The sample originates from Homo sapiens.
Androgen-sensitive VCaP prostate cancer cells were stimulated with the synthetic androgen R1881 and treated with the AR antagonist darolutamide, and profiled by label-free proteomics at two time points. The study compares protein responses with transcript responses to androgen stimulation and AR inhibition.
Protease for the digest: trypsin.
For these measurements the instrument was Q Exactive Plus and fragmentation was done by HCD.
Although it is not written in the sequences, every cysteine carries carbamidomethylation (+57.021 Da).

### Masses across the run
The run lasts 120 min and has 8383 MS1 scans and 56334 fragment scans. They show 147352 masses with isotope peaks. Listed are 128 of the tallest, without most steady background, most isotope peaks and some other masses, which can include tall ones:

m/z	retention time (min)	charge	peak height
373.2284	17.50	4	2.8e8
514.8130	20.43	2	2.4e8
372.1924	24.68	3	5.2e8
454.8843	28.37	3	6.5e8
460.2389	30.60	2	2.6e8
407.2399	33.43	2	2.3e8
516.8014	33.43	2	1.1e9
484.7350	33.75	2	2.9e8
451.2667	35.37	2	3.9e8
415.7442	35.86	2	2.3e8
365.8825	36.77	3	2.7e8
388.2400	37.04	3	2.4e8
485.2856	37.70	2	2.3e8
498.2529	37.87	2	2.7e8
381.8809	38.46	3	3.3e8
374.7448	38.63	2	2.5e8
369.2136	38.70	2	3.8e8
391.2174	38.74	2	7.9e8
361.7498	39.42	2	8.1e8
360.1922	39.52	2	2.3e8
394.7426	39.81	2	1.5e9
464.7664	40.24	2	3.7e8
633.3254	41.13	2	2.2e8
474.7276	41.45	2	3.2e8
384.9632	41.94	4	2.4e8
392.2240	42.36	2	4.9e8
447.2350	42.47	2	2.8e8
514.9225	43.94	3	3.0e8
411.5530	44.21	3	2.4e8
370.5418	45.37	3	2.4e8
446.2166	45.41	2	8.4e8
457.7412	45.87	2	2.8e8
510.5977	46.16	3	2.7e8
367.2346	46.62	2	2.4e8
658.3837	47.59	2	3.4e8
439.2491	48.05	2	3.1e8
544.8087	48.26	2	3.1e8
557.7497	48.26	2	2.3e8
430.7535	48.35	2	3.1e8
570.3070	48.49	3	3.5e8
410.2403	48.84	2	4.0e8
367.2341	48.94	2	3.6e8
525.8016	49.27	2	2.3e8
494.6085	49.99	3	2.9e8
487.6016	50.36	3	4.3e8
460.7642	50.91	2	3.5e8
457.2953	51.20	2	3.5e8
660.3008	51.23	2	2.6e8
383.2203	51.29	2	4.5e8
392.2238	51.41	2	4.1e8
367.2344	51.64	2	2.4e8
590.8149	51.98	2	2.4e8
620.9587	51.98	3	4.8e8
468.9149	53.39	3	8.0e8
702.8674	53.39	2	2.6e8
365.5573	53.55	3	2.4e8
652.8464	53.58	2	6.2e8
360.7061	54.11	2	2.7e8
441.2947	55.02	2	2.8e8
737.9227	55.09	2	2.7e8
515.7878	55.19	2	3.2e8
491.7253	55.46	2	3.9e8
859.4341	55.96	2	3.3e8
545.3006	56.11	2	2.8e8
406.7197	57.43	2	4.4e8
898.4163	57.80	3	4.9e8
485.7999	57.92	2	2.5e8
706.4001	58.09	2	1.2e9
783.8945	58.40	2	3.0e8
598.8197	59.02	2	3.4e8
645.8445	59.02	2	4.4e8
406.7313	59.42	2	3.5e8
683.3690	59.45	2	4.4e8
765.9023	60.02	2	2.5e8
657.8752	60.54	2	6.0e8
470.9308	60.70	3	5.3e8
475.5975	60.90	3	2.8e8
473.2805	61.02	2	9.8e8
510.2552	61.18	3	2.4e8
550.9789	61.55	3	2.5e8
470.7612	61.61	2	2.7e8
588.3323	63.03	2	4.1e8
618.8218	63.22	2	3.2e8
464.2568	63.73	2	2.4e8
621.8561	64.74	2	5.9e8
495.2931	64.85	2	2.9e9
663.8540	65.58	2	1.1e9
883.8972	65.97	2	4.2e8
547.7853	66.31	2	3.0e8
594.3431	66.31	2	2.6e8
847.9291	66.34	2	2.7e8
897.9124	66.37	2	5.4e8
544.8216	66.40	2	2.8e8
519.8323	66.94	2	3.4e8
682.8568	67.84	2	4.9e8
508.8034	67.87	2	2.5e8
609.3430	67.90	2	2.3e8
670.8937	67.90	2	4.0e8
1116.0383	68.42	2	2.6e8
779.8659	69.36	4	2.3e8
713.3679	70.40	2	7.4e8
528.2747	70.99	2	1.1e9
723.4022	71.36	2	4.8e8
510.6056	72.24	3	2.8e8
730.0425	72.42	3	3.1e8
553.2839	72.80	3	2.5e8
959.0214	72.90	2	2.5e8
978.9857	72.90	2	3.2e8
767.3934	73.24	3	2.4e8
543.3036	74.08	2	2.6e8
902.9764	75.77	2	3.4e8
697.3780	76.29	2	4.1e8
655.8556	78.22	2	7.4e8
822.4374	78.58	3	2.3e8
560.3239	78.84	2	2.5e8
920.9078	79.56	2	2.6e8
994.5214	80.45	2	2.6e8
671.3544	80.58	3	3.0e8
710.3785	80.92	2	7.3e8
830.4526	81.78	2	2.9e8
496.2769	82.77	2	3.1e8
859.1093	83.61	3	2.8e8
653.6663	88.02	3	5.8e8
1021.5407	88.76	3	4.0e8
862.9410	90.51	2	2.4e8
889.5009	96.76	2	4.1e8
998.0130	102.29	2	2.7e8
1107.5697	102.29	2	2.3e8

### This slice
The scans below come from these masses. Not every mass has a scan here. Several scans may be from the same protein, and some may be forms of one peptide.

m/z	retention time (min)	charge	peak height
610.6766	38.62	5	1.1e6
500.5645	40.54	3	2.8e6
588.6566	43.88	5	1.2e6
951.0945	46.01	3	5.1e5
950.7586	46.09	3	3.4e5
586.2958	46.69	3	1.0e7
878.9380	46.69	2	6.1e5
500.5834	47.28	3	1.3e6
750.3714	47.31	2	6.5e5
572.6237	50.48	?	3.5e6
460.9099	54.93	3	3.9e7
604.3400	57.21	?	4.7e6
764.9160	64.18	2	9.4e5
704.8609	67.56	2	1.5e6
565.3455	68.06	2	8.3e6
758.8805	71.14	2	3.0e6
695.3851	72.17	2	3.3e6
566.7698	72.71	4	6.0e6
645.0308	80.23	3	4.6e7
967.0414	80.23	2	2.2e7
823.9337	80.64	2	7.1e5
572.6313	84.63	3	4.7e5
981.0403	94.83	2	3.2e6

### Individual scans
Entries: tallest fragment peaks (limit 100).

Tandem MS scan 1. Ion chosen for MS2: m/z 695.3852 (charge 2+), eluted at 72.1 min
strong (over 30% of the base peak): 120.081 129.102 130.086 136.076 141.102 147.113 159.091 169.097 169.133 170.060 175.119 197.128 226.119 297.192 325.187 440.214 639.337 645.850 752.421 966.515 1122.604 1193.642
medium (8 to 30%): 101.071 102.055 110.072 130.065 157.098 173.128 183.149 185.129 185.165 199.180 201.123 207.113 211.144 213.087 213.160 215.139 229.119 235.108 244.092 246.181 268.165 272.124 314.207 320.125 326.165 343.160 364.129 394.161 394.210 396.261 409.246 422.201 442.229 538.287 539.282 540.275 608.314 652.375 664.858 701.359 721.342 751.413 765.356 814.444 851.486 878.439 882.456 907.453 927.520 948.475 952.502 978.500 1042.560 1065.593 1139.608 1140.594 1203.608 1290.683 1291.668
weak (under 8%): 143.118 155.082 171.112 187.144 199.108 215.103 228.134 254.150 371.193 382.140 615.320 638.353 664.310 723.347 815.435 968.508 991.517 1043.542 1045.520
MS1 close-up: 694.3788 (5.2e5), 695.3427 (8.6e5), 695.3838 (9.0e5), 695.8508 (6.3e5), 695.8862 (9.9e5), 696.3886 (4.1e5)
Putative IDs: {"VPAGVDVITEYVK": "high, 99%"}
From: Endogenous retrovirus group K member 5 Gag polyprotein (ERVK-5, Q9HDB9)
Interpreted peaks: 147.113 [y1]; 246.181 [y2]; 409.246 [y3]; 538.287 [y4]; 639.337 [y5]; 752.421 [y6]; 851.486 [y7]; 966.515 [y8]; 1122.604 [y10]; 1193.642 [y11]; 1290.683 [y12]; 645.850 [y12^2]; 197.128 [b2]; 268.165 [b3]; 325.187 [b4]; 539.282 [b6]; 638.353 [b7]; 129.102 [y1-H2O]; 130.086 [y1-NH3]; 169.133 [a2]; 297.192 [a4]; 226.119 [int(PAG)]; 228.134 [int(AGV)]; 272.124 [int(GVD)]; 314.207 [int(VIT)]; 343.160 [int(AGVD)]; 371.193 [int(GVDV)]; 394.161 [int(TEY)]; 440.214 [int(PAGVD)]; 102.055 [E immonium]; 136.076 [Y immonium]

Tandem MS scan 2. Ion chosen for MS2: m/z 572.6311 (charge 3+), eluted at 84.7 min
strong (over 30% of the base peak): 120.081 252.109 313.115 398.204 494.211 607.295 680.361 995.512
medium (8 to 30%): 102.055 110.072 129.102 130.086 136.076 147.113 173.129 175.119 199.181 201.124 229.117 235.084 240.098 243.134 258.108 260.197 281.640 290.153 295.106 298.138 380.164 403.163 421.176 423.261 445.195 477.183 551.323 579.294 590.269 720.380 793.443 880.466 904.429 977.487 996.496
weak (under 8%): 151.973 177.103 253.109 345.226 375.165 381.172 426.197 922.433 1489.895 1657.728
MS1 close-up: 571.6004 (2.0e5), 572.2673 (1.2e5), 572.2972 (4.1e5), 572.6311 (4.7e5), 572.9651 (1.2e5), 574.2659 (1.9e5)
Putative IDs: {"NHQNLLDSLEQYIK picked at isotope +1": "high, 99%"}
From: Ubiquitin carboxyl-terminal hydrolase 9Y (USP9Y, O00507)
Interpreted peaks: 147.113 [y1]; 260.197 [y2]; 423.261 [y3]; 551.323 [y4]; 680.361 [y5]; 793.443 [y6]; 880.466 [y7]; 995.512 [y8]; 252.109 [b2]; 380.164 [b3]; 494.211 [b4]; 607.295 [b5]; 720.380 [b6]; 922.433 [b8]; 129.102 [y1-H2O]; 130.086 [y1-NH3]; 977.487 [y8-H2O]; 235.084 [b2-NH3]; 477.183 [b4-NH3]; 590.269 [b5-NH3]; 904.429 [b8-H2O]; 173.129 [int(SL-CO)]; 201.124 [int(SL)]; 229.117 [int(LD)]; 240.098 [int(EQ-H2O)]; 243.134 [int(LE)]; 258.108 [int(EQ)]; 445.195 [int(DSLE)]; 102.055 [E immonium]; 110.072 [H immonium]; 136.076 [Y immonium]

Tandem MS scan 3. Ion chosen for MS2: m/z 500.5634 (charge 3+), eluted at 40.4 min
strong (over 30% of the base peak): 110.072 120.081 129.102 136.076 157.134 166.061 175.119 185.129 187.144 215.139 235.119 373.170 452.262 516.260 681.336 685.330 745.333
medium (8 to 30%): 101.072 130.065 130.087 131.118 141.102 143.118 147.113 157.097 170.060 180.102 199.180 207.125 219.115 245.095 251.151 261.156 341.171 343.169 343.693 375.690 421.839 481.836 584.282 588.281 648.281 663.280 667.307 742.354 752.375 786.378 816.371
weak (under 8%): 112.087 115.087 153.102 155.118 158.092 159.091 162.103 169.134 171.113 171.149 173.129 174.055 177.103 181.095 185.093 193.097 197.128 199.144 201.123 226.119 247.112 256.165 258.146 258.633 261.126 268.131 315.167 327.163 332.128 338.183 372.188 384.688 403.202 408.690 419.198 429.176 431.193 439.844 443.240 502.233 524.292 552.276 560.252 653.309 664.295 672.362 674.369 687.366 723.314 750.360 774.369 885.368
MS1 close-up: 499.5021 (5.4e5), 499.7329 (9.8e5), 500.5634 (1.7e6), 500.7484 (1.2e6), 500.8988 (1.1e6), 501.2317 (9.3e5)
Putative IDs: {"SPM[Oxidation]VGFDPHPPM[Oxidation]R": "high, 98%"}
From: Isoform 3 of Transducin-like enhancer protein 3 (TLE3, Q04726-3) (or a close relative)
Interpreted peaks: 175.119 [y1]; 516.260 [y4]; 258.633 [y4^2]; 653.309 [y5]; 327.163 [y5^2]; 750.360 [y6]; 375.690 [y6^2]; 185.093 [b2]; 332.128 [b3]; 431.193 [b4]; 663.280 [b12^2]; 158.092 [y1-NH3]; 452.262 [y4-CH4SO]; 343.693 [y6-CH4SO^2]; 268.131 [b3-CH4SO]; 157.097 [a2]; 403.202 [a4]; 110.072 [H immonium]; 112.087 [R-NH3 immonium]; 120.081 [F immonium]

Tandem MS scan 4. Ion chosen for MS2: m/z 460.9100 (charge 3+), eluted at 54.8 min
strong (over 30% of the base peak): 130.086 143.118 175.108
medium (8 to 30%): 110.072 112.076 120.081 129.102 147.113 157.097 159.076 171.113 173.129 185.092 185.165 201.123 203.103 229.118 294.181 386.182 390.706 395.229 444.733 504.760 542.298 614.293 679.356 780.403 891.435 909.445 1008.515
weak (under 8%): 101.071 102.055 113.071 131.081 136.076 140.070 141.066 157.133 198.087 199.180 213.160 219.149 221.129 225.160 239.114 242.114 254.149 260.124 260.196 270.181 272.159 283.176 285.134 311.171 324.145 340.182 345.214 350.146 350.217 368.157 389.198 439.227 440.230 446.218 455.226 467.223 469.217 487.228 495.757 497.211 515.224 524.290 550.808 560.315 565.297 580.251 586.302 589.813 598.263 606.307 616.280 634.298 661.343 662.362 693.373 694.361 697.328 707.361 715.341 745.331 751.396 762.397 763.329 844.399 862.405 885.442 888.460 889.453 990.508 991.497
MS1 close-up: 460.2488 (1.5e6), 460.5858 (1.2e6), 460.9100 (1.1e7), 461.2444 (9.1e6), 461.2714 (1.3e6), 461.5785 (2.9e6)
Putative IDs: {"TTGIVETHFTFK": "high, 99%"}
From: Guanine nucleotide-binding protein G(i) subunit alpha-1 (GNAI1, P63096) (or a close relative)
Interpreted peaks: 147.113 [y1]; 294.181 [y2]; 395.229 [y3]; 542.298 [y4]; 679.356 [y5]; 340.182 [y5^2]; 780.403 [y6]; 390.706 [y6^2]; 909.445 [y7]; 455.226 [y7^2]; 1008.515 [y8]; 504.760 [y8^2]; 589.813 [y10^2]; 203.103 [b2]; 260.124 [b3]; 129.102 [y1-H2O]; 130.086 [y1-NH3]; 524.290 [y4-H2O]; 661.343 [y5-H2O]; 762.397 [y6-H2O]; 891.435 [y7-H2O]; 446.218 [y7-H2O^2]; 990.508 [y8-H2O]; 991.497 [y8-NH3]; 495.757 [y8-H2O^2]; 185.092 [b2-H2O]; 242.114 [b3-H2O]; 175.108 [a2]; 131.081 [int(TG-CO)]; 141.066 [int(TG-H2O)]; 143.118 [int(GI-CO)]; 159.076 [int(TG)]; 171.113 [int(GI)]; 185.165 [int(IV-CO)]; 201.123 [int(VE-CO)]; 213.160 [int(IV)]; 229.118 [int(VE)]; 239.114 [int(TH)]; 254.149 [int(TGI-H2O)]; 270.181 [int(GIV)]; 272.159 [int(TGI)]; 285.134 [int(HF)]; 350.146 [int(ETH-H2O)]; 368.157 [int(ETH)]; 386.182 [int(THF)]; 467.223 [int(VETH)]; 487.228 [int(THFT)]; 515.224 [int(ETHF)]; 102.055 [E immonium]; 110.072 [H immonium]; 120.081 [F immonium]

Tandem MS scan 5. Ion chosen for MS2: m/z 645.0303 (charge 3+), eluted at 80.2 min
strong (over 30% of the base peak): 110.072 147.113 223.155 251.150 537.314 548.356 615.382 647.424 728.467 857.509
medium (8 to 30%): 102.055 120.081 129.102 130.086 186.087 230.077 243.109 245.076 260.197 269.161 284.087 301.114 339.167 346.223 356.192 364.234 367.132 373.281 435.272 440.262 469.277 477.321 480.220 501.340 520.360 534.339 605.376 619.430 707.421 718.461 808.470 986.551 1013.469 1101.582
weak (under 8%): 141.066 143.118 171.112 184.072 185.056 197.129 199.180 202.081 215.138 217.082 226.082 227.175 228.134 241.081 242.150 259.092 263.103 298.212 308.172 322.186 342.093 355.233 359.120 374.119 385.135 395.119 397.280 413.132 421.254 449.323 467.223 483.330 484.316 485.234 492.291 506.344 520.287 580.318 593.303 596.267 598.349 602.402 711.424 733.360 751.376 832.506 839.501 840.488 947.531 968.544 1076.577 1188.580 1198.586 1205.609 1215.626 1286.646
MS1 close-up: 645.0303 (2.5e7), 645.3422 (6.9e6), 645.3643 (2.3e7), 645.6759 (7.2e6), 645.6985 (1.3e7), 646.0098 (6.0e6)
Putative IDs: {"HILLAVANDEELNQLLK": "high, 99%"}
From: Core histone macro-H2A.1 (MACROH2A1, O75367) (or a close relative)
Interpreted peaks: 147.113 [y1]; 260.197 [y2]; 373.281 [y3]; 501.340 [y4]; 615.382 [y5]; 728.467 [y6]; 857.509 [y7]; 986.551 [y8]; 1101.582 [y9]; 1215.626 [y10]; 251.150 [b2]; 364.234 [b3]; 477.321 [b4]; 548.356 [b5]; 647.424 [b6]; 718.461 [b7]; 832.506 [b8]; 947.531 [b9]; 1076.577 [b10]; 1205.609 [b11]; 129.102 [y1-H2O]; 130.086 [y1-NH3]; 483.330 [y4-H2O]; 484.316 [y4-NH3]; 839.501 [y7-H2O]; 840.488 [y7-NH3]; 968.544 [y8-H2O]; 1198.586 [y10-NH3]; 346.223 [b3-H2O]; 1188.580 [b11-NH3]; 223.155 [a2]; 449.323 [a4]; 520.360 [a5]; 619.430 [a6]; 143.118 [int(AV-CO)]; 171.112 [int(AV)]; 186.087 [int(AN)]; 199.180 [int(IL-CO)]; 217.082 [int(DE-CO)]; 227.175 [int(IL)]; 228.134 [int(LN)]; 241.081 [int(EE-H2O)]; 242.150 [int(QL)]; 243.109 [int(NQ)]; 245.076 [int(DE)]; 259.092 [int(EE)]; 298.212 [int(LLA)]; 301.114 [int(AND)]; 355.233 [int(QLL)]; 356.192 [int(LNQ)]; 359.120 [int(NDE)]; 374.119 [int(DEE)]; 397.280 [int(LLAV)]; 469.277 [int(LNQL)]; 485.234 [int(ELNQ)]; 102.055 [E immonium]; 110.072 [H immonium]
Further peaks fit a co-eluting peptide: DNHLLGTFDLTGIPPAPR (3+), giving 230.077 [b2]; 440.262 [y4]; 480.220 [b4]; 537.314 [y5]; 593.303 [b5]; 707.421 [y7]; 751.376 [b7]; 808.470 [y8]; 1013.469 [b9]

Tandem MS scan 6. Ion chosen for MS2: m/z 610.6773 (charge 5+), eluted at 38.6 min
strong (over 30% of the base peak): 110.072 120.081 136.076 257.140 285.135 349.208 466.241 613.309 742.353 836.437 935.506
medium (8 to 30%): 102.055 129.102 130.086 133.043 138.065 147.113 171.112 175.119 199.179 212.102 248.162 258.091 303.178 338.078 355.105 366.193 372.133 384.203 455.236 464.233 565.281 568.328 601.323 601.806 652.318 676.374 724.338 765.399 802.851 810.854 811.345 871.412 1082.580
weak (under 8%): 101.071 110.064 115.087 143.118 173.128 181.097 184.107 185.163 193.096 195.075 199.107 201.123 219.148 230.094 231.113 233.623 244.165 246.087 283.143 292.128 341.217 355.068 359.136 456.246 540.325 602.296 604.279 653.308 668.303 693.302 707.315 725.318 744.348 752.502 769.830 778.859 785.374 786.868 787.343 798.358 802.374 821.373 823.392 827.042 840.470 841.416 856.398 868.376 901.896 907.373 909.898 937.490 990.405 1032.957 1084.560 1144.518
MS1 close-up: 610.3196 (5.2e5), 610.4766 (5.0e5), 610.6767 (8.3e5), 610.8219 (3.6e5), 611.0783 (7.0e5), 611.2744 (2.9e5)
Putative IDs: {"NPCPTPPYHHQM[Oxidation]PPPHSDTVEFYQR picked at isotope +1": "high, 98%"}
From: CCR4-NOT transcription complex subunit 3 (CNOT3, O75175)
Interpreted peaks: 175.119 [y1]; 303.178 [y2]; 466.241 [y3]; 233.623 [y3^2]; 613.309 [y4]; 742.353 [y5]; 841.416 [y6]; 1144.518 [y9]; 786.868 [y13^2]; 827.042 [y20^3]; 212.102 [b2]; 372.133 [b3]; 787.343 [b13^2]; 724.338 [y5-H2O]; 725.318 [y5-NH3]; 195.075 [b2-NH3]; 355.105 [b3-NH3]; 184.107 [a2]; 359.136 [int(CPT)]; 101.071 [Q immonium]; 102.055 [E immonium]; 110.072 [H immonium]; 120.081 [F immonium]; 133.043 [C(cam) immonium]; 136.076 [Y immonium]

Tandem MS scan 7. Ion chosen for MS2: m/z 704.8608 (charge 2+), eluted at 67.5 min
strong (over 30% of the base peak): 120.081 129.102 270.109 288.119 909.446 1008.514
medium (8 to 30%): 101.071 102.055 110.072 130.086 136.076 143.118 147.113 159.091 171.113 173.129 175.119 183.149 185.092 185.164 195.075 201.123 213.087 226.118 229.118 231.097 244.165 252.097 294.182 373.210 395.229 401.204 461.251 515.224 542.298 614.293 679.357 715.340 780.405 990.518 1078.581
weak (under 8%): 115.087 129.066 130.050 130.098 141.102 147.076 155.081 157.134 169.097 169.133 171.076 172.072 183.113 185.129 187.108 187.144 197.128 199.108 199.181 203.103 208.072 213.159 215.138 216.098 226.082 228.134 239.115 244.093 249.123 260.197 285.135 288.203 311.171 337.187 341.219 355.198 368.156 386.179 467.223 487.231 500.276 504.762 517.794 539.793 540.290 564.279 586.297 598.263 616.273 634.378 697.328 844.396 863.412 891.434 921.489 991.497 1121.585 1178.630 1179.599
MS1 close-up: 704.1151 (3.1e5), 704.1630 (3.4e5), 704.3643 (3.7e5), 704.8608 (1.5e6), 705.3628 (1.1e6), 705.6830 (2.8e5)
Relative to scan 4, the neutral mass is about 28.00 Da heavier. Recurring here: that scan's y2, y3, y4, y5, y6, y7, y8 and y8^2. Moved by the same mass: that scan's b2 to 231.097, b3 to 288.119.
Putative IDs: {"[Formyl]-TTGIVETHFTFK": "fairly high, 90%"}
From: Guanine nucleotide-binding protein G(i) subunit alpha-1 (GNAI1, P63096) (or a close relative)
Interpreted peaks: 147.113 [y1]; 294.182 [y2]; 395.229 [y3]; 542.298 [y4]; 679.357 [y5]; 780.405 [y6]; 909.446 [y7]; 1008.514 [y8]; 504.762 [y8^2]; 1178.630 [y10]; 130.050 [b1]; 231.097 [b2]; 288.119 [b3]; 401.204 [b4]; 500.276 [b5]; 129.102 [y1-H2O]; 130.086 [y1-NH3]; 891.434 [y7-H2O]; 991.497 [y8-NH3]; 213.087 [b2-H2O]; 270.109 [b3-H2O]; 102.055 [a1]; 203.103 [a2]; 373.210 [a4]; 143.118 [int(GI-CO)]; 171.113 [int(GI)]; 185.164 [int(IV-CO)]; 201.123 [int(VE-CO)]; 213.159 [int(IV)]; 229.118 [int(VE)]; 239.115 [int(TH)]; 249.123 [int(FT)]; 285.135 [int(HF)]; 368.156 [int(ETH)]; 467.223 [int(VETH)]; 487.231 [int(THFT)]; 515.224 [int(ETHF)]; 110.072 [H immonium]; 120.081 [F immonium]

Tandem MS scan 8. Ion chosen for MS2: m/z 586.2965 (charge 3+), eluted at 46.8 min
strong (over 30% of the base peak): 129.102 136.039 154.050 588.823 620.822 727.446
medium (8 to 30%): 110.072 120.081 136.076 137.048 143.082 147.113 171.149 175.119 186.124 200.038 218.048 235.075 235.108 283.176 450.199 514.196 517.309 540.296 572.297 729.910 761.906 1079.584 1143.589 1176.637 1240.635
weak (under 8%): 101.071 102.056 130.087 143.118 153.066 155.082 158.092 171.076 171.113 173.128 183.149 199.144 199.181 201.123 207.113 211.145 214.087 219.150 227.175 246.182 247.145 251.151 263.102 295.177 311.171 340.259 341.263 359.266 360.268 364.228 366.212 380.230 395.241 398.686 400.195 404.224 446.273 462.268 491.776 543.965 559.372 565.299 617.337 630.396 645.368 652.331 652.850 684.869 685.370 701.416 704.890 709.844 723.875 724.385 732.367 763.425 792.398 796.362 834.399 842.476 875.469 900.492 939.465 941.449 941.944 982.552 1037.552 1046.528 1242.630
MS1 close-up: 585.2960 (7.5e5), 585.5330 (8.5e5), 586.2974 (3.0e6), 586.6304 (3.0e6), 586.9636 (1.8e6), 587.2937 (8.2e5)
Putative IDs: {"SM[Oxidation]PGKPPGM[Oxidation]DPIASALR": "high, 99%"}
From: Isoform 3 of Transducin-like enhancer protein 3 (TLE3, Q04726-3) (or a close relative)
Interpreted peaks: 175.119 [y1]; 446.273 [y4]; 517.309 [y5]; 630.396 [y6]; 727.446 [y7]; 364.228 [y7^2]; 842.476 [y8]; 1046.528 [y10]; 1143.589 [y11]; 572.297 [y11^2]; 1240.635 [y12]; 620.822 [y12^2]; 684.869 [y13^2]; 761.906 [y15^2]; 235.075 [b2]; 158.092 [y1-NH3]; 1079.584 [y11-CH4SO]; 540.296 [y11-CH4SO^2]; 1176.637 [y12-CH4SO]; 588.823 [y12-CH4SO^2]; 729.910 [y15-CH4SO^2]; 171.076 [b2-CH4SO]; 283.176 [int(PGK)]; 380.230 [int(PGKP)]; 514.196 [int(PPGM[Oxidation]D)]; 685.370 [y13^2 M+1]

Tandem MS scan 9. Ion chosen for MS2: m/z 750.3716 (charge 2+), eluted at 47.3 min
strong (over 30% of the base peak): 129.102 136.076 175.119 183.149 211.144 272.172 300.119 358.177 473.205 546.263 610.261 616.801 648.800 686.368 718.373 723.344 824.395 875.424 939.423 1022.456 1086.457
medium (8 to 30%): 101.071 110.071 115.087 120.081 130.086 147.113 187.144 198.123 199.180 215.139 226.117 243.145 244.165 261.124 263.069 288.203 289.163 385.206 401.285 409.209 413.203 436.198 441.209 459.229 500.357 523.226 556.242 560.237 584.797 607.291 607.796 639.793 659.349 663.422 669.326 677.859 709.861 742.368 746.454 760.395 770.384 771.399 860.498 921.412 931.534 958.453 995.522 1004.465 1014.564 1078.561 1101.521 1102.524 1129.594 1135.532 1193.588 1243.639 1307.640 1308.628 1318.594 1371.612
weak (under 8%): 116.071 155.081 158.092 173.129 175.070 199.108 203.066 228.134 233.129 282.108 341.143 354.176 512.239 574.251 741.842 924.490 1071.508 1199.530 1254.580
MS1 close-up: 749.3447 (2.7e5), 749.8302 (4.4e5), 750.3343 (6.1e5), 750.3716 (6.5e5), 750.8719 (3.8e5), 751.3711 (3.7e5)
Putative IDs: {"KNDM[Oxidation]ANM[Oxidation]YVLLR": "fairly high, 90%"}
From: Cullin-2 (CUL2, Q13617)
Interpreted peaks: 175.119 [y1]; 288.203 [y2]; 401.285 [y3]; 500.357 [y4]; 663.422 [y5]; 924.490 [y7]; 995.522 [y8]; 243.145 [b2]; 358.177 [b3]; 158.092 [y1-NH3]; 746.454 [y6-CH4SO]; 860.498 [y7-CH4SO]; 931.534 [y8-CH4SO]; 1307.640 [y11-CH4SO]; 226.117 [b2-NH3]; 341.143 [b3-NH3]; 441.209 [b4-CH4SO]; 718.373 [precursor-CH4SO^2]; 136.076 [Y immonium]

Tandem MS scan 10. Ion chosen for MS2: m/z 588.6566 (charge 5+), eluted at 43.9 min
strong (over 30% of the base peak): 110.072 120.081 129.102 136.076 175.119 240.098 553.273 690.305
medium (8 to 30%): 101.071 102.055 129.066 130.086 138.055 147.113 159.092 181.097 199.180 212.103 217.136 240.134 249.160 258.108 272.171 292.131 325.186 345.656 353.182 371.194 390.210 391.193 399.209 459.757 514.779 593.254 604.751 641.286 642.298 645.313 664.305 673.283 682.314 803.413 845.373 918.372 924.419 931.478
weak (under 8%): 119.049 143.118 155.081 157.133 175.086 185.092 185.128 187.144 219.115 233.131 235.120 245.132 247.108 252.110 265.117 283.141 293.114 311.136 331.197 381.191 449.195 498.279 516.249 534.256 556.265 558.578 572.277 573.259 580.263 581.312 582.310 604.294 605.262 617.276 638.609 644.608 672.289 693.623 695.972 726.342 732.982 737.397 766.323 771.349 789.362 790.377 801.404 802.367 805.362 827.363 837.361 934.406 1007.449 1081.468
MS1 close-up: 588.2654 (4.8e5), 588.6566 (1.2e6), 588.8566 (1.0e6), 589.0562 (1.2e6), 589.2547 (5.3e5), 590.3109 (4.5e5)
Putative IDs: {"EQLYQQAM[Oxidation]EEAAWHHM[Oxidation]PHPSDSER": "high, 99%"}
From: CCR4-NOT transcription complex subunit 3 (CNOT3, O75175)
Interpreted peaks: 175.119 [y1]; 391.193 [y3]; 593.254 [y5]; 690.305 [y6]; 345.656 [y6^2]; 827.363 [y7]; 924.419 [y8]; 604.751 [y10^2]; 673.283 [y11^2]; 449.195 [y11^3]; 766.323 [y12^2]; 837.361 [y14^2]; 558.578 [y14^3]; 644.608 [y16^3]; 693.623 [y17^3]; 258.108 [b2]; 371.194 [b3]; 534.256 [b4]; 790.377 [b6]; 672.289 [y6-H2O]; 1007.449 [y9-CH4SO]; 641.286 [y11-CH4SO^2]; 805.362 [y14-CH4SO^2]; 240.098 [b2-H2O]; 353.182 [b3-H2O]; 516.249 [b4-H2O]; 102.055 [a1]; 185.092 [int(PS)]; 235.120 [int(PH)]; 292.131 [int(YQ)]; 101.071 [Q immonium]; 110.072 [H immonium]; 136.076 [Y immonium]; 159.092 [W immonium]

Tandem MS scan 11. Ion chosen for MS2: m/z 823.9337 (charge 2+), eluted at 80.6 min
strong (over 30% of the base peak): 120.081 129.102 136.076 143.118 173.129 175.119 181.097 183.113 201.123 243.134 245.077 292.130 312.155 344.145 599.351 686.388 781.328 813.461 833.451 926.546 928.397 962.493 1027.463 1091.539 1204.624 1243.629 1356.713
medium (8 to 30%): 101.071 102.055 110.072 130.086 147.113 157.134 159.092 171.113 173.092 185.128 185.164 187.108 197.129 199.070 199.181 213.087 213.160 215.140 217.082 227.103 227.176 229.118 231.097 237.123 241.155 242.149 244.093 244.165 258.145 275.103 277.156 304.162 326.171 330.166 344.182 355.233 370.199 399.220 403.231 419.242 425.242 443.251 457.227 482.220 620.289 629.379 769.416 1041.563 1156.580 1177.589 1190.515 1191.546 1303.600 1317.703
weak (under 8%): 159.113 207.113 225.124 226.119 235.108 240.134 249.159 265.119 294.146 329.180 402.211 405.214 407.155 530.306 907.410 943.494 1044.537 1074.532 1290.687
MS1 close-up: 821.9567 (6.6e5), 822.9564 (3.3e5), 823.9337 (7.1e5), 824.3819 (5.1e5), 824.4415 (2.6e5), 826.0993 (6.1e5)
Putative IDs: {"VTELLEEFSPVVER": "high, 99%"}
From: DNA polymerase iota (POLI, Q9UNA4)
Interpreted peaks: 175.119 [y1]; 304.162 [y2]; 403.231 [y3]; 599.351 [y5]; 686.388 [y6]; 833.451 [y7]; 962.493 [y8]; 1091.539 [y9]; 1204.624 [y10]; 1317.703 [y11]; 201.123 [b2]; 330.166 [b3]; 443.251 [b4]; 183.113 [b2-H2O]; 312.155 [b3-H2O]; 425.242 [b4-H2O]; 173.129 [a2]; 326.171 [int(TEL-H2O)]; 344.182 [int(TEL)]; 102.055 [E immonium]; 120.081 [F immonium]

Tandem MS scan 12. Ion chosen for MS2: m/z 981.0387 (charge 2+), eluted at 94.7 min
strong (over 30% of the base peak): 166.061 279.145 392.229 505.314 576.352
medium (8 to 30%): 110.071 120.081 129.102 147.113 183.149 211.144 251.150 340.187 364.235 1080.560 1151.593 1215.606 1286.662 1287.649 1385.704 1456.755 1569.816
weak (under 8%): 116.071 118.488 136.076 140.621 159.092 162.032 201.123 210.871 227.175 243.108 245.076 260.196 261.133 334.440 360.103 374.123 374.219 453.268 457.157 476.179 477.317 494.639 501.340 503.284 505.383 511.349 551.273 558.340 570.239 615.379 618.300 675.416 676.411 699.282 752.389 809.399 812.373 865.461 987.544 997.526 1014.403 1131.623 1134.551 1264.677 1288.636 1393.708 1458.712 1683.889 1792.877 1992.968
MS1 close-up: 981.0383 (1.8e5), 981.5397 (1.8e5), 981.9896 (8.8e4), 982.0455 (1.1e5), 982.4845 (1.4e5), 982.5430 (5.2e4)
Compared with scan 5, this peptide measures about 27.99 Da heavier. Recurring here: scan 5's y1, y2, y4, y5 and y10. Moved by the same mass: scan 5's b2 to 279.145, b3 to 392.229, b4 to 505.314, b5 to 576.352, b6 to 675.416.
Putative IDs: {"[Formyl]-HILLAVANDEELNQLLK": "fairly high, 90%"}
From: Core histone macro-H2A.1 (MACROH2A1, O75367) (or a close relative)
Interpreted peaks: 147.113 [y1]; 260.196 [y2]; 501.340 [y4]; 615.379 [y5]; 1215.606 [y10]; 1286.662 [y11]; 1385.704 [y12]; 1456.755 [y13]; 166.061 [b1]; 279.145 [b2]; 392.229 [b3]; 505.314 [b4]; 576.352 [b5]; 675.416 [b6]; 129.102 [y1-H2O]; 261.133 [b2-H2O]; 374.219 [b3-H2O]; 558.340 [b5-H2O]; 1683.889 [b15-H2O]; 251.150 [a2]; 364.235 [a3]; 477.317 [a4]; 227.175 [int(IL)]; 243.108 [int(NQ)]; 245.076 [int(DE)]; 110.071 [H immonium]

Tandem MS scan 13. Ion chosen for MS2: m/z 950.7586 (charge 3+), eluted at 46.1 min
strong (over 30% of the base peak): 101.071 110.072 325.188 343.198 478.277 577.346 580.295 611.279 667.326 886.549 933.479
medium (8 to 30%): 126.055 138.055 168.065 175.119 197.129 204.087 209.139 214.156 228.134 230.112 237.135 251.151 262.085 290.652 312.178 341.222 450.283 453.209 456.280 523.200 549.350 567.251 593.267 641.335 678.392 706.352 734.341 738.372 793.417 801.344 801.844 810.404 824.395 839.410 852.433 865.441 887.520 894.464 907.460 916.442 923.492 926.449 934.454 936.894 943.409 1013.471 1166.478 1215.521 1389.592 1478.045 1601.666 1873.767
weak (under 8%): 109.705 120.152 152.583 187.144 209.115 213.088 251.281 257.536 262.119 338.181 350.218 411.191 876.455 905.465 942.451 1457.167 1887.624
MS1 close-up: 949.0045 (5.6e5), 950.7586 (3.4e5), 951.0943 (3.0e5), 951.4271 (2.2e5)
Putative IDs: {"LTQINFNM[Oxidation]PSSPDSSSDSSTASPGNHR": "high, 99%"}
From: Ubiquitin carboxyl-terminal hydrolase 9Y (USP9Y, O00507)
Interpreted peaks: 175.119 [y1]; 312.178 [y2]; 580.295 [y5]; 290.652 [y5^2]; 667.326 [y6]; 738.372 [y7]; 839.410 [y8]; 926.449 [y9]; 1013.471 [y10]; 1215.521 [y12]; 1389.592 [y14]; 1601.666 [y16]; 801.344 [y16^2]; 936.894 [y19^2]; 343.198 [b3]; 456.280 [b4]; 197.129 [b2-H2O]; 325.188 [b3-H2O]; 187.144 [a2]; 523.200 [int(NFNM[Oxidation])]; 101.071 [Q immonium]; 110.072 [H immonium]; 801.844 [y16^2 M+1]

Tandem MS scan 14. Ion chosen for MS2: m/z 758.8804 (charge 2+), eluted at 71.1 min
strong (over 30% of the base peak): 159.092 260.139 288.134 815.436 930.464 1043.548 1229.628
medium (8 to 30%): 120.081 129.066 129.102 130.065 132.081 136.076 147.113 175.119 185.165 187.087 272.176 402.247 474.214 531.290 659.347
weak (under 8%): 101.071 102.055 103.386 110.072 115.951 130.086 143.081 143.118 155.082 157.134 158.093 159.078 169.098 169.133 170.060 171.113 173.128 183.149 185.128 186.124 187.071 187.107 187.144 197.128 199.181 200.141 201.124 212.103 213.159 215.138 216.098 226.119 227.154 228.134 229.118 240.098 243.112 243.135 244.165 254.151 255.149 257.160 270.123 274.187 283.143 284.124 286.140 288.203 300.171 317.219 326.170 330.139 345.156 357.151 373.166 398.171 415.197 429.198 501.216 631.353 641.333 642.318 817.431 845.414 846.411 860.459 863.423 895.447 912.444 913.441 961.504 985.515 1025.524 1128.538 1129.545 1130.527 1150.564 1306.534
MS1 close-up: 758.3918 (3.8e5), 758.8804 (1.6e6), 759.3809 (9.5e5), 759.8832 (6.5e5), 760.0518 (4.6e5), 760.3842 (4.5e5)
Putative IDs: {"TWWIDGVQEQVR": "high, 99%"}
From: Endogenous retrovirus group K member 5 Gag polyprotein (ERVK-5, Q9HDB9) (or a close relative)
Interpreted peaks: 175.119 [y1]; 274.187 [y2]; 402.247 [y3]; 531.290 [y4]; 659.347 [y5]; 815.436 [y7]; 930.464 [y8]; 1043.548 [y9]; 1229.628 [y10]; 288.134 [b2]; 474.214 [b3]; 158.093 [y1-NH3]; 257.160 [y2-NH3]; 641.333 [y5-H2O]; 642.318 [y5-NH3]; 913.441 [y8-NH3]; 270.123 [b2-H2O]; 260.139 [a2]; 200.141 [int(VQ-CO)]; 201.124 [int(ID-CO)]; 228.134 [int(VQ)]; 229.118 [int(ID)]; 272.176 [int(WI-CO)]; 286.140 [int(IDG)]; 300.171 [int(WI)]; 373.166 [int(WW)]; 415.197 [int(WID)]; 101.071 [Q immonium]; 102.055 [E immonium]; 159.092 [W immonium]

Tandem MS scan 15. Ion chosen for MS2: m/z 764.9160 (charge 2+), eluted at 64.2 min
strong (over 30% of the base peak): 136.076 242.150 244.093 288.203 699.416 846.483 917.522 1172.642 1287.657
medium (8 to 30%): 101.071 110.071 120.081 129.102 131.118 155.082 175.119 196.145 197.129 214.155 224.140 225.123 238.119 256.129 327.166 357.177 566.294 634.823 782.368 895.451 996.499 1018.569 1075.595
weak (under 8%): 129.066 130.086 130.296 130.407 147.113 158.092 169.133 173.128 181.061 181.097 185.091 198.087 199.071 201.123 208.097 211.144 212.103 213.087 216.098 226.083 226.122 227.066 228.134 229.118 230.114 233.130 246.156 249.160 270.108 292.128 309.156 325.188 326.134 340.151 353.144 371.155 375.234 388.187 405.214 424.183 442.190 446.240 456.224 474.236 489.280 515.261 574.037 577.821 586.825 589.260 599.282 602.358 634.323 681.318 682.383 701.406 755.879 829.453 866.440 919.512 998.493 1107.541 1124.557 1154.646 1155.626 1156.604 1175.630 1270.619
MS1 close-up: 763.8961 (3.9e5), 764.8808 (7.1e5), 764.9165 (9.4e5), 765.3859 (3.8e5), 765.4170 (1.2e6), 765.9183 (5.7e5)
Putative IDs: {"IQDPGTAFPINSIR": "fairly high, 90%"}
From: Endogenous retrovirus group K member 5 Gag polyprotein (ERVK-5, Q9HDB9)
Interpreted peaks: 175.119 [y1]; 288.203 [y2]; 375.234 [y3]; 489.280 [y4]; 602.358 [y5]; 699.416 [y6]; 846.483 [y7]; 917.522 [y8]; 1018.569 [y9]; 1075.595 [y10]; 1172.642 [y11]; 586.825 [y11^2]; 242.150 [b2]; 357.177 [b3]; 158.092 [y1-NH3]; 682.383 [y6-NH3]; 829.453 [y7-NH3]; 1155.626 [y11-NH3]; 577.821 [y11-H2O^2]; 224.140 [b2-H2O]; 225.123 [b2-NH3]; 340.151 [b3-NH3]; 214.155 [a2]; 155.082 [int(PG)]; 173.128 [int(SI-CO)]; 185.091 [int(DP-CO)]; 201.123 [int(SI)]; 211.144 [int(PI)]; 212.103 [int(GTA-H2O)]; 213.087 [int(DP)]; 216.098 [int(QD-CO)]; 228.134 [int(IN)]; 230.114 [int(GTA)]; 238.119 [int(PGT-H2O)]; 244.093 [int(QD)]; 256.129 [int(PGT)]; 270.108 [int(DPG)]; 325.188 [int(PIN)]; 327.166 [int(PGTA)]; 371.155 [int(DPGT)]; 474.236 [int(PGTAF)]; 101.071 [Q immonium]; 120.081 [F immonium]
Further peaks fit a co-eluting peptide: QLYQTLTDYDIR (2+), giving 405.214 [b3]; 566.294 [y4]; 634.323 [b5]; 681.318 [y5]; 782.368 [y6]; 895.451 [y7]; 996.499 [y8]; 1124.557 [y9]

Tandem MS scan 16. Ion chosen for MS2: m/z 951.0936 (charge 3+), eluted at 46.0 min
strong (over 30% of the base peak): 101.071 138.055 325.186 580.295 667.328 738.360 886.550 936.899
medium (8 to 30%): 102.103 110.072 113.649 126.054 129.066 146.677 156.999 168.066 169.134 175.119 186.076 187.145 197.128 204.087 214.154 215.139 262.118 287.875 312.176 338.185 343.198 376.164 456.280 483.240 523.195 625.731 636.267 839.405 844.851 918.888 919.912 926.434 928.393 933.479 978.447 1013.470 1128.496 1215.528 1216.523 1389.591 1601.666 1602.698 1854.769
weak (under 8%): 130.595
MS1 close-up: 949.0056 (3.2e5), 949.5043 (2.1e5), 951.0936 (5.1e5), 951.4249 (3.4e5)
Putative IDs: {"LTQINFNM[Oxidation]PSSPDSSSDSSTASPGNHR picked at isotope +1": "fairly high, 95%"}
From: Ubiquitin carboxyl-terminal hydrolase 9Y (USP9Y, O00507)
Interpreted peaks: 175.119 [y1]; 312.176 [y2]; 483.240 [y4]; 580.295 [y5]; 667.328 [y6]; 738.360 [y7]; 839.405 [y8]; 926.434 [y9]; 1013.470 [y10]; 1128.496 [y11]; 1215.528 [y12]; 1389.591 [y14]; 1601.666 [y16]; 844.851 [y17^2]; 936.899 [y19^2]; 215.139 [b2]; 343.198 [b3]; 456.280 [b4]; 1854.769 [y19-H2O]; 928.393 [y19-NH3^2]; 197.128 [b2-H2O]; 325.186 [b3-H2O]; 187.145 [a2]; 262.118 [int(NF)]; 523.195 [int(NFNM[Oxidation])]; 101.071 [Q immonium]; 110.072 [H immonium]; 1216.523 [y12 M+1]

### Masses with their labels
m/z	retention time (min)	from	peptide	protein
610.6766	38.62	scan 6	NPCPTPPYHHQM[Oxidation]PPPHSDTVEFYQR picked at isotope +1	CNOT3
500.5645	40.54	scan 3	SPM[Oxidation]VGFDPHPPM[Oxidation]R	TLE3 (or a close relative)
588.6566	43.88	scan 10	EQLYQQAM[Oxidation]EEAAWHHM[Oxidation]PHPSDSER	CNOT3
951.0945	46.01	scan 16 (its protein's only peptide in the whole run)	LTQINFNM[Oxidation]PSSPDSSSDSSTASPGNHR picked at isotope +1	USP9Y (rests on one peptide)
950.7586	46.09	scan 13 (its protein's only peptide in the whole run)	LTQINFNM[Oxidation]PSSPDSSSDSSTASPGNHR	USP9Y (rests on one peptide)
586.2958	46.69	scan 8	SM[Oxidation]PGKPPGM[Oxidation]DPIASALR	TLE3 (or a close relative)
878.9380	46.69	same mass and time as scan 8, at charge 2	SM[Oxidation]PGKPPGM[Oxidation]DPIASALR	TLE3 (or a close relative)
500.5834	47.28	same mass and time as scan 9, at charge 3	KNDM[Oxidation]ANM[Oxidation]YVLLR	CUL2
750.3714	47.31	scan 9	KNDM[Oxidation]ANM[Oxidation]YVLLR	CUL2
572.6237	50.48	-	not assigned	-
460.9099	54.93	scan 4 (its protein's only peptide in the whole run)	TTGIVETHFTFK	GNAI1 (or a close relative) (rests on one peptide)
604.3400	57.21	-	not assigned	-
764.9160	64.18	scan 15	IQDPGTAFPINSIR	ERVK-5
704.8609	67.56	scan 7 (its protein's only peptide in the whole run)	[Formyl]-TTGIVETHFTFK	GNAI1 (or a close relative) (rests on one peptide)
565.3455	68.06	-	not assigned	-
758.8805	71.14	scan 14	TWWIDGVQEQVR	ERVK-5 (or a close relative)
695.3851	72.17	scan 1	VPAGVDVITEYVK	ERVK-5
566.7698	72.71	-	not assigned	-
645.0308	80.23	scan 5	HILLAVANDEELNQLLK	MACROH2A1 (or a close relative)
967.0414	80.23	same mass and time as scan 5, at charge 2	HILLAVANDEELNQLLK	MACROH2A1 (or a close relative)
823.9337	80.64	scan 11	VTELLEEFSPVVER	POLI
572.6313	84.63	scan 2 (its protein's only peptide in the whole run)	NHQNLLDSLEQYIK picked at isotope +1	USP9Y (rests on one peptide)
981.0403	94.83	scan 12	[Formyl]-HILLAVANDEELNQLLK	MACROH2A1 (or a close relative)

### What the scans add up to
- Scans 1, 14 and 15: 3 peptides of Endogenous retrovirus group K member 5 Gag polyprotein (ERVK-5, Q9HDB9). These scans cover residues 368-379, 430-443 and 498-510 of its 667 residues. 1 of the peptides could also come from a close relative.
- Scans 2, 13 and 16: 2 peptides of Ubiquitin carboxyl-terminal hydrolase 9Y (USP9Y, O00507). These scans cover residues 966-992 and 1748-1761 of its 2555 residues.
- Scans 3 and 8: 2 peptides of Isoform 3 of Transducin-like enhancer protein 3 (TLE3, Q04726-3). These scans cover residues 339-355 and 410-422 of its 764 residues. Each could also come from a close relative.
- Scans 6 and 10: 2 peptides of CCR4-NOT transcription complex subunit 3 (CNOT3, O75175). These scans cover residues 610-633 and 641-665 of its 753 residues.